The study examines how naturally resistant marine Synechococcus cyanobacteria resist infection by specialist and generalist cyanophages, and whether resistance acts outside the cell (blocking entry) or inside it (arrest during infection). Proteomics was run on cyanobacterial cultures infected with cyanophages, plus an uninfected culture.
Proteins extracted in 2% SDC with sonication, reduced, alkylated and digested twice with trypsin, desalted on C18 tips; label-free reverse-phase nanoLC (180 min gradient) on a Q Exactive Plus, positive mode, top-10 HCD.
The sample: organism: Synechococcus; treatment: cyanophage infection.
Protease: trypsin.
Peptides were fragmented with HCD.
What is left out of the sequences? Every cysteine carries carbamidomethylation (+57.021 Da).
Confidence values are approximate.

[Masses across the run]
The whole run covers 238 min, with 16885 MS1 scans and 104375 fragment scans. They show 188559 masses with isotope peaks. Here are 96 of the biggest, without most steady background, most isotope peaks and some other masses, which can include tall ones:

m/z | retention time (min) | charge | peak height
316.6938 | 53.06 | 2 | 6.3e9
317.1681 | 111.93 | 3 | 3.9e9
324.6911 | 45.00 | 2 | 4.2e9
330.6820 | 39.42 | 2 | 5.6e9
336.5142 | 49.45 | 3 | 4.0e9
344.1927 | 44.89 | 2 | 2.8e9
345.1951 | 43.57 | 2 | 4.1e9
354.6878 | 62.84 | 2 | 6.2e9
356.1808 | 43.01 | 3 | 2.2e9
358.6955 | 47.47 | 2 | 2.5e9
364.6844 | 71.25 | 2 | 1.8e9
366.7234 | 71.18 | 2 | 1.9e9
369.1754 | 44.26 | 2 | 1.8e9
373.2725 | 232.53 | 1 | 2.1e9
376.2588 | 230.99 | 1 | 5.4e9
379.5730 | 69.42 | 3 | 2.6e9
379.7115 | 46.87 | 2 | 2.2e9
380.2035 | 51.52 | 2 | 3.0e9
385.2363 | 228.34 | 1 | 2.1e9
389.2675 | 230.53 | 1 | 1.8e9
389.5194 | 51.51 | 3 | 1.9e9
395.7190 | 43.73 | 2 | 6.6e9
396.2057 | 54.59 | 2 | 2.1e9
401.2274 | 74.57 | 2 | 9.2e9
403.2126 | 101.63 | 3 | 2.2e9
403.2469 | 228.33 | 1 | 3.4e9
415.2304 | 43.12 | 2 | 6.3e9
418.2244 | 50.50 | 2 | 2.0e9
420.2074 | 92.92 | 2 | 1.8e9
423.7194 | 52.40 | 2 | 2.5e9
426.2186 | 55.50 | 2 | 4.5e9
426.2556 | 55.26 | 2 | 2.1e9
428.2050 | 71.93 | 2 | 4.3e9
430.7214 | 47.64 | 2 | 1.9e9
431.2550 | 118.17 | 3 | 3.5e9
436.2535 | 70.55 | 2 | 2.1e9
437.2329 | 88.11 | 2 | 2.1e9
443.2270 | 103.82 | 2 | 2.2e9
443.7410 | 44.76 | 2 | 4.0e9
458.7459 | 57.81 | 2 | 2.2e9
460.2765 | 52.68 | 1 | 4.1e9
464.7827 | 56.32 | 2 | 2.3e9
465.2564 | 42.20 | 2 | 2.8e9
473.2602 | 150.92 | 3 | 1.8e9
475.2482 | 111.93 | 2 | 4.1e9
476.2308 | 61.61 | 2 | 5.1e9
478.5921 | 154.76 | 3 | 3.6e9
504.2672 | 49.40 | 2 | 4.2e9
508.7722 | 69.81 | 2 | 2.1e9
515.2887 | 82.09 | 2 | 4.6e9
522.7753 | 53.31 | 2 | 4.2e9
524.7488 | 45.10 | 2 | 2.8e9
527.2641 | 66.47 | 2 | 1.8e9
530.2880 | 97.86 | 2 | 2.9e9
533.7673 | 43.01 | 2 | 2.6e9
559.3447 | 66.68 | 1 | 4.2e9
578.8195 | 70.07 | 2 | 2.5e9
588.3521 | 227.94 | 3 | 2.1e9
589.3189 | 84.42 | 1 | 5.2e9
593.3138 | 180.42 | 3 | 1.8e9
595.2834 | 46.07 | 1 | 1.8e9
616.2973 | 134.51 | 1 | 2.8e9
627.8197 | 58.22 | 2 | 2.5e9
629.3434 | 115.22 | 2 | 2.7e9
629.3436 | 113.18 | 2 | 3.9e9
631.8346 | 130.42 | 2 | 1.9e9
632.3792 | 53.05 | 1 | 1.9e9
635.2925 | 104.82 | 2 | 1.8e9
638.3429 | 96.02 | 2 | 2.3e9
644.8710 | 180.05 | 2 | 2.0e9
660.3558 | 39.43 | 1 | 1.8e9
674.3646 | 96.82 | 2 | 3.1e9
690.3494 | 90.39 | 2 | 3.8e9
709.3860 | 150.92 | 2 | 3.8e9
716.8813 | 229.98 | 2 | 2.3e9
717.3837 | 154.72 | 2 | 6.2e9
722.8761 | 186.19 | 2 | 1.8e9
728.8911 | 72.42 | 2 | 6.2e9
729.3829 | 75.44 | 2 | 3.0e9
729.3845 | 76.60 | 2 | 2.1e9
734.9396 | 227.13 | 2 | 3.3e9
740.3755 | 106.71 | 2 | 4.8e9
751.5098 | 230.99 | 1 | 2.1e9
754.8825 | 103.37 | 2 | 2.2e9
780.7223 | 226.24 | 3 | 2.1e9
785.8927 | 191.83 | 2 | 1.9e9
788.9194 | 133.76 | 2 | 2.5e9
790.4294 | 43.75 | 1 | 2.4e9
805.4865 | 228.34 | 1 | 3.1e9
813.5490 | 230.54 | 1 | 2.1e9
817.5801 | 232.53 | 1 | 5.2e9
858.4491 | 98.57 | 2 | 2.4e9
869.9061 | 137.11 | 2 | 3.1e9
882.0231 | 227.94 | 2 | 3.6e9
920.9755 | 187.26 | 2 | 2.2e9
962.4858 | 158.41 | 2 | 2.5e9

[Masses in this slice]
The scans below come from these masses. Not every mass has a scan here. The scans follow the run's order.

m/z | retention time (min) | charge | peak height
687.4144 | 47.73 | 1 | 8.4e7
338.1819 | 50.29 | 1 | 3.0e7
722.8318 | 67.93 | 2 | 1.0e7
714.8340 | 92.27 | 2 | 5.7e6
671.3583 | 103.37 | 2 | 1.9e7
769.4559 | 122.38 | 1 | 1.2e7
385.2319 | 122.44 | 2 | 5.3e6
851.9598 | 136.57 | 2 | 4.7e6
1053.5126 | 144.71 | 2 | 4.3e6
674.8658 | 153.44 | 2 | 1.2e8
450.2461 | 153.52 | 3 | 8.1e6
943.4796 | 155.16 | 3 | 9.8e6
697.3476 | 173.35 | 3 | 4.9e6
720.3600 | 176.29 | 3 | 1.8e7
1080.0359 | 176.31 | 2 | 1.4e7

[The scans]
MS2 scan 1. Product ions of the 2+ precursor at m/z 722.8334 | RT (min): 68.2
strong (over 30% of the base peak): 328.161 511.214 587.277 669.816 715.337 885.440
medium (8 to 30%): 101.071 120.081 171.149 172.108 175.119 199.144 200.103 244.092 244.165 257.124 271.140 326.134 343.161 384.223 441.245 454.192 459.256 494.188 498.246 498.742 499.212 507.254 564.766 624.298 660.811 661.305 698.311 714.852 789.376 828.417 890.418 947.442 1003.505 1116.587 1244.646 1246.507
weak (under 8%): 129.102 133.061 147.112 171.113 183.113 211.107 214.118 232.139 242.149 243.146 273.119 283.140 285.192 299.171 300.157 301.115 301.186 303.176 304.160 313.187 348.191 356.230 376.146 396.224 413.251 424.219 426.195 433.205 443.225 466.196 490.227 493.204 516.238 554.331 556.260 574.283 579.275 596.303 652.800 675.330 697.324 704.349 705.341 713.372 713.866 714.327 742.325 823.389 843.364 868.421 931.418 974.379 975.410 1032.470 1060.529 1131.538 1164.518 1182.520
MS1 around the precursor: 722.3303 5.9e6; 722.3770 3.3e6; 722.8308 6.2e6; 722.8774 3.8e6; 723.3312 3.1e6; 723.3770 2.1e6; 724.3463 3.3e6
Fragment ions: 175.12 is y(1), 303.18 is y(2), 742.33 is y(5), 843.36 is y(6), 1246.51 is y(10), 199.14 is b(2), 1182.52 is y(10)-CH4SO, 171.15 is a(2), 714.33 is precursor-NH3 2+, 101.07 is imm Q
Peptide: VVSGQMTYM[+15.9949]EQR [0.90]

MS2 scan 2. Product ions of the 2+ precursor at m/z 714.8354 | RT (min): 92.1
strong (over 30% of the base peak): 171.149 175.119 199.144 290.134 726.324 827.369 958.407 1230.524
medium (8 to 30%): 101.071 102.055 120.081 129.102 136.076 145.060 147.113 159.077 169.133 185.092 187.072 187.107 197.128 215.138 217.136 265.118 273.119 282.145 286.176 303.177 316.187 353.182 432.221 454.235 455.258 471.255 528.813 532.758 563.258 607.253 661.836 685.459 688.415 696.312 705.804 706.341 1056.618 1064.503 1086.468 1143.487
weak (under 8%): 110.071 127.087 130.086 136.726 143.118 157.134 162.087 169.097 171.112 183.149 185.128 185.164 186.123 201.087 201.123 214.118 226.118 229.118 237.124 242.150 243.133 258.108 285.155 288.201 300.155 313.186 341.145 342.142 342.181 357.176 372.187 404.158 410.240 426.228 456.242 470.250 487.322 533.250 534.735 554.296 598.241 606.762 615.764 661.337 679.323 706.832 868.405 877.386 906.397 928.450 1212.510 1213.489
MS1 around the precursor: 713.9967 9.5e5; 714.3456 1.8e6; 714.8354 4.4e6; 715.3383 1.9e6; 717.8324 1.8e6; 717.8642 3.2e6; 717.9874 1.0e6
Relative to scan 1, the neutral mass is about 16.00 Da lighter. Shared peaks include that scan's b(2), y(1) and y(2). Moved by the same mass: that scan's y(5) to 726.32, y(6) to 827.37, y(10) to 1230.52.
Fragment ions: 175.12 is y(1), 303.18 is y(2), 432.22 is y(3), 563.26 is y(4), 726.32 is y(5), 827.37 is y(6), 958.41 is y(7), 1086.47 is y(8), 1143.49 is y(9), 1230.52 is y(10), 615.76 is y(10) 2+, 199.14 is b(2), 286.18 is b(3), 471.26 is b(5), 534.74 is y(8)-H2O 2+, 1212.51 is y(10)-H2O, 1213.49 is y(10)-NH3, 606.76 is y(10)-H2O 2+, 607.25 is y(10)-NH3 2+, 171.15 is a(2), 145.06 is int(SG), 169.10 is int(VS-H2O), 187.11 is int(VS), 237.12 is int(TY-CO), 258.11 is int(EQ), 265.12 is int(TY), 273.12 is int(SGQ), 372.19 is int(VSGQ), 404.16 is int(SGQM), 101.07 is imm Q, 102.06 is imm E, 136.08 is imm Y
Peptide: VVSGQMTYMEQR [0.99]

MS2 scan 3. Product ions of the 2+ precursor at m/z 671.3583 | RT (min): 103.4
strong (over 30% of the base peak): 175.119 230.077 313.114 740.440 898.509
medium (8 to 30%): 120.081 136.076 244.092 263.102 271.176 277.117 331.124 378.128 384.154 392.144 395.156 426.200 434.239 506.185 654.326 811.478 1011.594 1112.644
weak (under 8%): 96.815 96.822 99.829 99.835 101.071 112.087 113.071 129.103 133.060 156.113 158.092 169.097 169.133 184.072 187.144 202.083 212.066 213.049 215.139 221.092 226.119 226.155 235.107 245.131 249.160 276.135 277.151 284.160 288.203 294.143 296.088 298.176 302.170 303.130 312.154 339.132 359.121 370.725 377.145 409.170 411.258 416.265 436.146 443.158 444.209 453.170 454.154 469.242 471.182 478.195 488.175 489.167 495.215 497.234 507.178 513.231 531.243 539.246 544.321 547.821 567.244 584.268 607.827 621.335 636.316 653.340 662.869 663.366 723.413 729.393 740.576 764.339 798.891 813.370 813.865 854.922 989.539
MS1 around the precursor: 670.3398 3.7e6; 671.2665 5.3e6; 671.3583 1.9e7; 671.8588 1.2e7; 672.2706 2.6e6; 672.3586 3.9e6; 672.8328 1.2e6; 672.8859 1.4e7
Fragment ions: 175.12 is y(1), 288.20 is y(2), 416.27 is y(3), 544.32 is y(4), 740.44 is y(6), 370.73 is y(6) 2+, 811.48 is y(7), 898.51 is y(8), 1011.59 is y(9), 1112.64 is y(10), 230.08 is b(2), 331.12 is b(3), 444.21 is b(4), 531.24 is b(5), 158.09 is y(1)-NH3, 271.18 is y(2)-NH3, 723.41 is y(6)-NH3, 547.82 is y(10)-H2O 2+, 212.07 is b(2)-H2O, 213.05 is b(2)-NH3, 313.11 is b(3)-H2O, 426.20 is b(4)-H2O, 513.23 is b(5)-H2O, 584.27 is b(6)-H2O, 202.08 is a(2), 303.13 is a(3), 169.10 is int(AP), 187.14 is int(TL-CO), 215.14 is int(TL), 284.16 is int(TLS-H2O), 302.17 is int(TLS), 101.07 is imm Q, 112.09 is imm R-NH3
Peptide: NDTLSAPVQQLR [0.99]

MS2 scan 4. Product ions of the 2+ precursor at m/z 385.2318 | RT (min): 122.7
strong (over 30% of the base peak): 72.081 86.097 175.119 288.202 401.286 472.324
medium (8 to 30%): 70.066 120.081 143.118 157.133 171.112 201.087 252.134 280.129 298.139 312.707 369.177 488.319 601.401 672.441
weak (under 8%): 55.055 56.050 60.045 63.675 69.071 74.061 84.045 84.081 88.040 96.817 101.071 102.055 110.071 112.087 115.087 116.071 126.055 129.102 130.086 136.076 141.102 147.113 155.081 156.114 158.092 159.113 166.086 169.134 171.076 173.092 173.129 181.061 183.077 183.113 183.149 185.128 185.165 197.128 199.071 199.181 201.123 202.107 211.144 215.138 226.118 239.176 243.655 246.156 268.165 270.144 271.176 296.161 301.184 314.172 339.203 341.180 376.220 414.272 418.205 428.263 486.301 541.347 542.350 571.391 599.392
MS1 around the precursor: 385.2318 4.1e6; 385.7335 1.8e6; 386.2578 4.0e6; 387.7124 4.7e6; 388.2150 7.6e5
Fragment ions: 175.12 is y(1), 288.20 is y(2), 401.29 is y(3), 472.32 is y(4), 571.39 is y(5), 199.07 is b(2), 298.14 is b(3), 369.18 is b(4), 158.09 is y(1)-NH3, 271.18 is y(2)-NH3, 181.06 is b(2)-H2O, 280.13 is b(3)-H2O, 84.05 is a(1), 171.08 is a(2), 270.14 is a(3), 341.18 is a(4), 143.12 is int(VA-CO), 157.13 is int(AL-CO), 171.11 is int(VA), 185.13 is int(AL), 60.05 is imm S, 72.08 is imm V, 86.10 is imm L/I, 101.07 is imm Q, 112.09 is imm R-NH3
Peptide: [-17.0265]-QSVALLR [0.99]

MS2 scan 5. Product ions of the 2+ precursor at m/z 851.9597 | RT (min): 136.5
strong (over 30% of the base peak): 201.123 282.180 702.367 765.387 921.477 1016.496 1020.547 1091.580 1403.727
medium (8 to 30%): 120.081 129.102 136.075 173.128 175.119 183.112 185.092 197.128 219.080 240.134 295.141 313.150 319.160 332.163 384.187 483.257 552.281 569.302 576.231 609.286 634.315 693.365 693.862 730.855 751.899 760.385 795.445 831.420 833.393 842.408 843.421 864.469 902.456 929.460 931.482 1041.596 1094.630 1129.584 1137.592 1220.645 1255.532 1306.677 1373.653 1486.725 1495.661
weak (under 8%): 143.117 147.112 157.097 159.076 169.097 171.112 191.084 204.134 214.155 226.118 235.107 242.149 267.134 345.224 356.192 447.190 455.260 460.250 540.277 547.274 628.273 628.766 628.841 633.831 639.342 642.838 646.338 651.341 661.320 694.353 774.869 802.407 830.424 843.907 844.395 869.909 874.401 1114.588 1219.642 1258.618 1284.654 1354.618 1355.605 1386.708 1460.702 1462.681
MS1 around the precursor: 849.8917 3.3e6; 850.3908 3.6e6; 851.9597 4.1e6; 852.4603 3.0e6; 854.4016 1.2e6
Fragment ions: 267.13 is y(2), 609.29 is y(6), 765.39 is y(7), 921.48 is y(9), 1020.55 is y(10), 1091.58 is y(11), 1219.64 is y(12), 1306.68 is y(13), 1403.73 is y(14), 702.37 is y(14) 2+, 751.90 is y(15) 2+, 201.12 is b(2), 1094.63 is b(11), 1386.71 is y(14)-NH3, 693.37 is y(14)-H2O 2+, 183.11 is b(2)-H2O, 282.18 is b(3)-H2O, 173.13 is a(2), 129.10 is int(VG-CO), 143.12 is int(AV-CO), 157.10 is int(VG), 159.08 is int(SA), 171.11 is int(AV), 185.09 is int(PS), 197.13 is int(VP), 235.11 is int(SF), 295.14 is int(PSQ-H2O), 313.15 is int(PSQ), 356.19 is int(QAVG), 384.19 is int(PSQA), 483.26 is int(PSQAV), 540.28 is int(PSQAVG), 120.08 is imm F, 693.86 is y(14)-H2O 2+ 13C, 1220.65 is y(12) 13C
Peptide: ISVPSQAVGVRPSASFT [0.99]

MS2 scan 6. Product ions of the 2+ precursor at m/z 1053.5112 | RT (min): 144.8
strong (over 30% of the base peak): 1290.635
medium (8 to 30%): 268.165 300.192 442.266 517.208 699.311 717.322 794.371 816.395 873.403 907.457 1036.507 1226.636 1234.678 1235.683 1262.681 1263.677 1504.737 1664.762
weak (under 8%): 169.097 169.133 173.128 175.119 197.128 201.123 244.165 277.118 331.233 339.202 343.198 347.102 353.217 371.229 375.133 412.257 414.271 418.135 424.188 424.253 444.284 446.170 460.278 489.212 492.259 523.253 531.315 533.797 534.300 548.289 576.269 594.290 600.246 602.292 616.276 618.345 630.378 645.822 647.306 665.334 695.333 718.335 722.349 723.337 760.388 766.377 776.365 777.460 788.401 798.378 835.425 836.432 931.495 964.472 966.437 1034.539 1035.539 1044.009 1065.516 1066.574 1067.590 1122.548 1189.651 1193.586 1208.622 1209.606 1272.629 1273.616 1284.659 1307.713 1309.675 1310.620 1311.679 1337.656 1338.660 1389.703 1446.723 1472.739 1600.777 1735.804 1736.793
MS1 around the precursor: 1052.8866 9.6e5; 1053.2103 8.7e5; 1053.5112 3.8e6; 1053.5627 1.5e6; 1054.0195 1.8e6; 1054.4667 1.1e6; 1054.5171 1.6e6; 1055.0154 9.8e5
Fragment ions: 175.12 is y(1), 492.26 is y(4), 722.35 is y(6), 835.43 is y(7), 964.47 is y(8), 1065.52 is y(9), 1122.55 is y(10), 1193.59 is y(11), 1290.64 is y(12), 645.82 is y(12) 2+, 1389.70 is y(13), 1504.74 is y(14), 1664.76 is y(15), 1735.80 is y(16), 201.12 is b(2), 300.19 is b(3), 371.23 is b(4), 442.27 is b(5), 602.29 is b(6), 717.32 is b(7), 816.40 is b(8), 1226.64 is y(12)-CH4SO, 1272.63 is y(12)-H2O, 1273.62 is y(12)-NH3, 353.22 is b(4)-H2O, 424.25 is b(5)-H2O, 699.31 is b(7)-H2O, 798.38 is b(8)-H2O, 173.13 is a(2), 414.27 is a(5), 788.40 is a(8), 268.17 is int(VPA), 347.10 is int(ACD), 375.13 is int(CDV), 446.17 is int(ACDV), 836.43 is y(7) 13C, 1736.79 is y(16) 13C
Peptide: SLVAACDVPAGTEITEAM[+15.9949]VR [0.99]

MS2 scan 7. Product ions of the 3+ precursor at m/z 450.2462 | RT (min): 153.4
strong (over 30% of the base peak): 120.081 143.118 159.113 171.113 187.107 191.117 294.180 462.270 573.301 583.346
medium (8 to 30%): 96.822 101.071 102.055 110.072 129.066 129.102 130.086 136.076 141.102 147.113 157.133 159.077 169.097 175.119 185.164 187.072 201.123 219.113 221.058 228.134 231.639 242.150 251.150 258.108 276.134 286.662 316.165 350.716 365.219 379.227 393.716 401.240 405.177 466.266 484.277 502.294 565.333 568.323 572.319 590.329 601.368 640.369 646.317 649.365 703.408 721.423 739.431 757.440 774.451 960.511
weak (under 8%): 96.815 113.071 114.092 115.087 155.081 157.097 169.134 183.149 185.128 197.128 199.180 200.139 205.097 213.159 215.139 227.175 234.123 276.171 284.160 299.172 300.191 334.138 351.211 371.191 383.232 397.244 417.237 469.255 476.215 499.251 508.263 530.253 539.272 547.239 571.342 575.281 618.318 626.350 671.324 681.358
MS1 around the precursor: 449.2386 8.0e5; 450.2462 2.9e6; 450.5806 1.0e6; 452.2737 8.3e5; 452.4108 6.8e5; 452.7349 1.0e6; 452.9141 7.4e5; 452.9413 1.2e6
Fragment ions: 147.11 is y(1), 294.18 is y(2), 365.22 is y(3), 462.27 is y(4), 231.64 is y(4) 2+, 590.33 is y(5), 703.41 is y(6), 774.45 is y(7), 960.51 is y(9), 171.11 is b(2), 242.15 is b(3), 575.28 is b(6), 646.32 is b(7), 129.10 is y(1)-H2O, 130.09 is y(1)-NH3, 276.17 is y(2)-H2O, 573.30 is y(5)-NH3, 143.12 is a(2), 258.11 is int(GEA), 276.13 is int(AFG), 316.17 is int(PAF), 334.14 is int(FGE), 371.19 is int(GEAL), 405.18 is int(AFGE), 101.07 is imm Q, 102.06 is imm E, 120.08 is imm F
Peptide: AVAFGEALQPAFK [0.99]

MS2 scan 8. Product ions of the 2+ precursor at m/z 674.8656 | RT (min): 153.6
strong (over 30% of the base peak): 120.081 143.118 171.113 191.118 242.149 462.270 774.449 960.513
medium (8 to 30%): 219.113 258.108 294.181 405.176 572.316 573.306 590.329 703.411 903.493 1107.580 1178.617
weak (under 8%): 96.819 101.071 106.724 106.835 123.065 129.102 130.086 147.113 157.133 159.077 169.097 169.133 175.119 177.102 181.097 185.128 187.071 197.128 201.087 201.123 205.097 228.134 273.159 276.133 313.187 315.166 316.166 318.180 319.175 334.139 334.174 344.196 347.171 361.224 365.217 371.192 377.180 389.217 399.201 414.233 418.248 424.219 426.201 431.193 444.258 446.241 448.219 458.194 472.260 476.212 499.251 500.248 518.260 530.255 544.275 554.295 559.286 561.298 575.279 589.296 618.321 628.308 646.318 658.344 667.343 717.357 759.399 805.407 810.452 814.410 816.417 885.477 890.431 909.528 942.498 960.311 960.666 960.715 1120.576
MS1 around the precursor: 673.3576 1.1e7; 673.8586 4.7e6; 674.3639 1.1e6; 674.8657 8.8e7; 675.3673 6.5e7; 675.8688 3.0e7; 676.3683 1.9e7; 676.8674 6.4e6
Same neutral mass as scan 7, at another charge and at about the same time. Shared peaks include that scan's y(1), y(2), y(3), y(4), y(5), y(6), y(7) and y(9).
Fragment ions: 147.11 is y(1), 294.18 is y(2), 365.22 is y(3), 462.27 is y(4), 590.33 is y(5), 703.41 is y(6), 774.45 is y(7), 903.49 is y(8), 960.51 is y(9), 1107.58 is y(10), 554.30 is y(10) 2+, 1178.62 is y(11), 171.11 is b(2), 242.15 is b(3), 389.22 is b(4), 446.24 is b(5), 575.28 is b(6), 646.32 is b(7), 759.40 is b(8), 129.10 is y(1)-H2O, 130.09 is y(1)-NH3, 444.26 is y(4)-H2O, 573.31 is y(5)-NH3, 885.48 is y(8)-H2O, 942.50 is y(9)-H2O, 628.31 is b(7)-H2O, 143.12 is a(2), 361.22 is a(4), 618.32 is a(7), 157.13 is int(AL-CO), 159.08 is int(GE-CO), 169.10 is int(PA), 177.10 is int(FG-CO), 185.13 is int(AL), 187.07 is int(GE), 191.12 is int(AF-CO), 201.09 is int(EA), 205.10 is int(FG), 219.11 is int(AF), 258.11 is int(GEA), 276.13 is int(AFG), 313.19 is int(ALQ), 316.17 is int(PAF), 318.18 is int(VAF), 334.14 is int(FGE), 371.19 is int(GEAL), 405.18 is int(AFGE), 101.07 is imm Q, 120.08 is imm F
Peptide: AVAFGEALQPAFK [0.99]

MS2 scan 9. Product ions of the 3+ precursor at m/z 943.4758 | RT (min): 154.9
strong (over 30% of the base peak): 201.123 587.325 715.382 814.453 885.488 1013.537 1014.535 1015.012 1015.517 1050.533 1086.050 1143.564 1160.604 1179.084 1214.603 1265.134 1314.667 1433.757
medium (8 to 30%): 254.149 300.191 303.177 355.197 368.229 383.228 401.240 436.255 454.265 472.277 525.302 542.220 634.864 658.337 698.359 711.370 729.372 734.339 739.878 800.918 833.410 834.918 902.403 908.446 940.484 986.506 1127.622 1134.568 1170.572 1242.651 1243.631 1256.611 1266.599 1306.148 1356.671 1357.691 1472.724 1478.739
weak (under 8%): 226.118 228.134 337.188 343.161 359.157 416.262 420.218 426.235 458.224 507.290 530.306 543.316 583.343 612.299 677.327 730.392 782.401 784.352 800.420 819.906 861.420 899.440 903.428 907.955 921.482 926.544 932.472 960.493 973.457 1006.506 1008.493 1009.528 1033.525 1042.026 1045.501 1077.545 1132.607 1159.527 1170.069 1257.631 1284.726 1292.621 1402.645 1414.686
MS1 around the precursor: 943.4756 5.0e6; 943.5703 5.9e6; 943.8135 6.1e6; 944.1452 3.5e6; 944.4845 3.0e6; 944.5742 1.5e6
Fragment ions: 303.18 is y(2), 416.26 is y(3), 530.31 is y(4), 587.33 is y(5), 715.38 is y(6), 814.45 is y(7), 885.49 is y(8), 1014.54 is y(9), 1127.62 is y(10), 1242.65 is y(11), 834.92 is y(15) 2+, 908.45 is y(16) 2+, 986.51 is y(17) 2+, 1015.01 is y(18) 2+, 1050.53 is y(19) 2+, 1086.05 is y(20) 2+, 1143.56 is y(21) 2+, 1179.08 is y(22) 2+, 1214.60 is y(23) 2+, 1265.13 is y(24) 2+, 1314.67 is y(25) 2+, 201.12 is b(2), 300.19 is b(3), 401.24 is b(4), 472.28 is b(5), 543.32 is b(6), 658.34 is b(7), 729.37 is b(8), 800.42 is b(9), 1013.54 is b(11), 1160.60 is b(12), 907.96 is b(18) 2+, 698.36 is y(6)-NH3, 1006.51 is y(18)-NH3 2+, 1042.03 is y(19)-NH3 2+, 1077.55 is y(20)-NH3 2+, 1134.57 is y(21)-H2O 2+, 1170.07 is y(22)-H2O 2+, 1170.57 is y(22)-NH3 2+, 1256.61 is y(24)-NH3 2+, 1306.15 is y(25)-NH3 2+, 383.23 is b(4)-H2O, 454.27 is b(5)-H2O, 525.30 is b(6)-H2O, 711.37 is b(8)-H2O, 782.40 is b(9)-H2O, 899.44 is b(18)-NH3 2+, 1132.61 is a(12), 228.13 is int(VQ), 343.16 is int(NDL), 359.16 is int(TAAD), 542.22 is int(PSQND), 1015.52 is y(18) 2+ 13C
Peptide: TVVTAADAAGRFPSQNDLEAVQGNIQR [0.99]

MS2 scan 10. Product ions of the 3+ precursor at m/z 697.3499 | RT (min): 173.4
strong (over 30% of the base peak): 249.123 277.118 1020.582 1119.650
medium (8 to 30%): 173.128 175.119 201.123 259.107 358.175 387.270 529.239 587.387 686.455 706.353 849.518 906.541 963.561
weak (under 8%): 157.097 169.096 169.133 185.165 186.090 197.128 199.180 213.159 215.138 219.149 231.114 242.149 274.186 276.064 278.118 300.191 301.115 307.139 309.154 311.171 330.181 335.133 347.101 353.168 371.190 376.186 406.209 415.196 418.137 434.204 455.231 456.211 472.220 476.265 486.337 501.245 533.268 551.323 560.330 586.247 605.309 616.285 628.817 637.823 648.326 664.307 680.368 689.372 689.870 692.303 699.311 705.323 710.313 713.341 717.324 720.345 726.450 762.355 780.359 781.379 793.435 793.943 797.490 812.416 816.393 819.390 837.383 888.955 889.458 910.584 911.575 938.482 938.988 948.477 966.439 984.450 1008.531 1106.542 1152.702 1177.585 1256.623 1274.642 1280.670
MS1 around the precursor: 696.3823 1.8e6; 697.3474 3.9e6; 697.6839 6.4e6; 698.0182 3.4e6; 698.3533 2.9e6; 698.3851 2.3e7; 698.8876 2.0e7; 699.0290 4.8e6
Compared with scan 6, this peptide measures about 15.98 Da lighter. The peaks in common include scan 6's b(2), b(3), b(7), b(8) and y(1). Moved by the same mass, divided by the ion's charge: that scan's y(6) to 706.35, y(8) to 948.48, y(11) to 1177.59, y(12) to 1274.64, y(12) 2+ to 637.82.
Fragment ions: 175.12 is y(1), 274.19 is y(2), 476.27 is y(4), 605.31 is y(5), 706.35 is y(6), 948.48 is y(8), 1106.54 is y(10), 1177.59 is y(11), 1274.64 is y(12), 637.82 is y(12) 2+, 201.12 is b(2), 300.19 is b(3), 717.32 is b(7), 816.39 is b(8), 1256.62 is y(12)-H2O, 628.82 is y(12)-H2O 2+, 699.31 is b(7)-H2O, 173.13 is a(2)
Peptide: SLVAACDVPAGTEITEAMVR [0.99]
Likely also present: LQEILAPEIIVR [z=2] - 242.15 is b(2), 371.19 is b(3), 387.27 is y(3), 726.45 is y(6), 797.49 is y(7), 1152.70 is y(10)

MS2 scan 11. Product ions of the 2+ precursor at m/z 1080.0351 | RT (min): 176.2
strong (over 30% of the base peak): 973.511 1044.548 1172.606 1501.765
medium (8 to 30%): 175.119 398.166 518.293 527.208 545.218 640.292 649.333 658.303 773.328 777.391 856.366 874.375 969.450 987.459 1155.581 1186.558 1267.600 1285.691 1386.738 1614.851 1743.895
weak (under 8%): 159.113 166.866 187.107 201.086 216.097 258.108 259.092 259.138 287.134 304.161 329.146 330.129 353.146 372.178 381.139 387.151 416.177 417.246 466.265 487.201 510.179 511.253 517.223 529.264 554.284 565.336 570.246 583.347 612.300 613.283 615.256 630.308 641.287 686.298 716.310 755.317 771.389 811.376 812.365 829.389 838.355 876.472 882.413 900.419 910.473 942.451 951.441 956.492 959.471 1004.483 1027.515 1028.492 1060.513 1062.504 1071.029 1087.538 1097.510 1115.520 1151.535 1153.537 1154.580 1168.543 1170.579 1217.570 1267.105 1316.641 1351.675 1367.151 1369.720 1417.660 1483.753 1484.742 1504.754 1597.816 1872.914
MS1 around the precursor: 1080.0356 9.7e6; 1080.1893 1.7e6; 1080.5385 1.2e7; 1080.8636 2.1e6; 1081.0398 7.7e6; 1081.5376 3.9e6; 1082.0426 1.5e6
Fragment ions: 175.12 is y(1), 304.16 is y(2), 417.25 is y(3), 518.29 is y(4), 649.33 is y(5), 777.39 is y(6), 973.51 is y(8), 1044.55 is y(9), 1172.61 is y(10), 1285.69 is y(11), 1386.74 is y(12), 1501.77 is y(13), 1614.85 is y(14), 1743.90 is y(15), 216.10 is b(3), 287.13 is b(4), 416.18 is b(5), 545.22 is b(6), 658.30 is b(7), 773.33 is b(8), 874.38 is b(9), 987.46 is b(10), 1115.52 is b(11), 1186.56 is b(12), 956.49 is y(8)-NH3, 1027.52 is y(9)-NH3, 1155.58 is y(10)-NH3, 1369.72 is y(12)-NH3, 1483.75 is y(13)-H2O, 1484.74 is y(13)-NH3, 1597.82 is y(14)-NH3, 398.17 is b(5)-H2O, 527.21 is b(6)-H2O, 640.29 is b(7)-H2O, 755.32 is b(8)-H2O, 856.37 is b(9)-H2O, 969.45 is b(10)-H2O, 1097.51 is b(11)-H2O, 1168.54 is b(12)-H2O, 259.14 is a(4), 517.22 is a(6), 630.31 is a(7), 959.47 is a(10), 1071.03 is precursor-H2O 2+, 201.09 is int(AE), 258.11 is int(GAE), 259.09 is int(EE), 329.15 is int(AGAE), 330.13 is int(AEE), 372.18 is int(EEL), 387.15 is int(GAEE), 487.20 is int(EELD)
Peptide: SAGAEELDTLQAPVQMTLER [0.99]

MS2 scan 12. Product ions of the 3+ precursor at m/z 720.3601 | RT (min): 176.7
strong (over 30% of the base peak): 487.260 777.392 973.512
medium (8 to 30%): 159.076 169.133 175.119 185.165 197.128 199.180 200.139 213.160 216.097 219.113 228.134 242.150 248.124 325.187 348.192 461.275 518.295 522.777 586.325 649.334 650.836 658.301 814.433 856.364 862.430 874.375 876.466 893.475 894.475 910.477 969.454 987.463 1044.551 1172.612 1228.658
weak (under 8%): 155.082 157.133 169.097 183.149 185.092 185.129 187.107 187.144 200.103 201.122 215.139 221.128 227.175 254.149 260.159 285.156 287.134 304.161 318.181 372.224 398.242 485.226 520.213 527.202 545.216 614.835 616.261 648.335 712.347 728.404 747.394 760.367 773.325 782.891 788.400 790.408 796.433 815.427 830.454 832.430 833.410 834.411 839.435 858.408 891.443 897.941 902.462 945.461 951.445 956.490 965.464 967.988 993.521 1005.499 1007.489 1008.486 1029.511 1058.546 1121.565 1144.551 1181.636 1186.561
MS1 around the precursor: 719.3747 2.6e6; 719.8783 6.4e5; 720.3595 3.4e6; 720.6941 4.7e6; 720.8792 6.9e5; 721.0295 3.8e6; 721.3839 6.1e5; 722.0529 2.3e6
Same neutral mass as scan 11, at another charge. The peaks in common include scan 11's y(1), y(2), y(4), y(5), y(6), y(8), y(9) and y(10).
Fragment ions: 175.12 is y(1), 304.16 is y(2), 518.30 is y(4), 649.33 is y(5), 777.39 is y(6), 876.47 is y(7), 973.51 is y(8), 487.26 is y(8) 2+, 1044.55 is y(9), 522.78 is y(9) 2+, 1172.61 is y(10), 159.08 is b(2), 216.10 is b(3), 287.13 is b(4), 545.22 is b(6), 658.30 is b(7), 773.33 is b(8), 874.38 is b(9), 987.46 is b(10), 1186.56 is b(12), 760.37 is y(6)-NH3, 956.49 is y(8)-NH3, 527.20 is b(6)-H2O, 856.36 is b(9)-H2O, 969.45 is b(10)-H2O, 169.10 is int(AP), 169.13 is int(PV-CO), 187.14 is int(TL-CO), 197.13 is int(PV), 200.10 is int(QA), 200.14 is int(VQ-CO), 215.14 is int(TL), 228.13 is int(VQ), 242.15 is int(LQ), 325.19 is int(PVQ)
Peptide: SAGAEELDTLQAPVQMTLER [0.99]

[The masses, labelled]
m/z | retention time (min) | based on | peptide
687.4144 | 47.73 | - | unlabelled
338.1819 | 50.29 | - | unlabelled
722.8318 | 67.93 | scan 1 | VVSGQMTYM[+15.9949]EQR
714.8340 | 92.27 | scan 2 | VVSGQMTYMEQR
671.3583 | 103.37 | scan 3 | NDTLSAPVQQLR
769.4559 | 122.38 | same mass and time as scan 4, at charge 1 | [-17.0265]-QSVALLR
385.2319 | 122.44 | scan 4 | [-17.0265]-QSVALLR
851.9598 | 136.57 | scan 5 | ISVPSQAVGVRPSASFT
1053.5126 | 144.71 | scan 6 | SLVAACDVPAGTEITEAM[+15.9949]VR
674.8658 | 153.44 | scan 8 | AVAFGEALQPAFK
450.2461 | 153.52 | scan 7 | AVAFGEALQPAFK
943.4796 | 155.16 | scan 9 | TVVTAADAAGRFPSQNDLEAVQGNIQR
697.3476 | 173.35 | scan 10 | SLVAACDVPAGTEITEAMVR
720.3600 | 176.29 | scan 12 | SAGAEELDTLQAPVQMTLER
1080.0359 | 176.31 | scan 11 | SAGAEELDTLQAPVQMTLER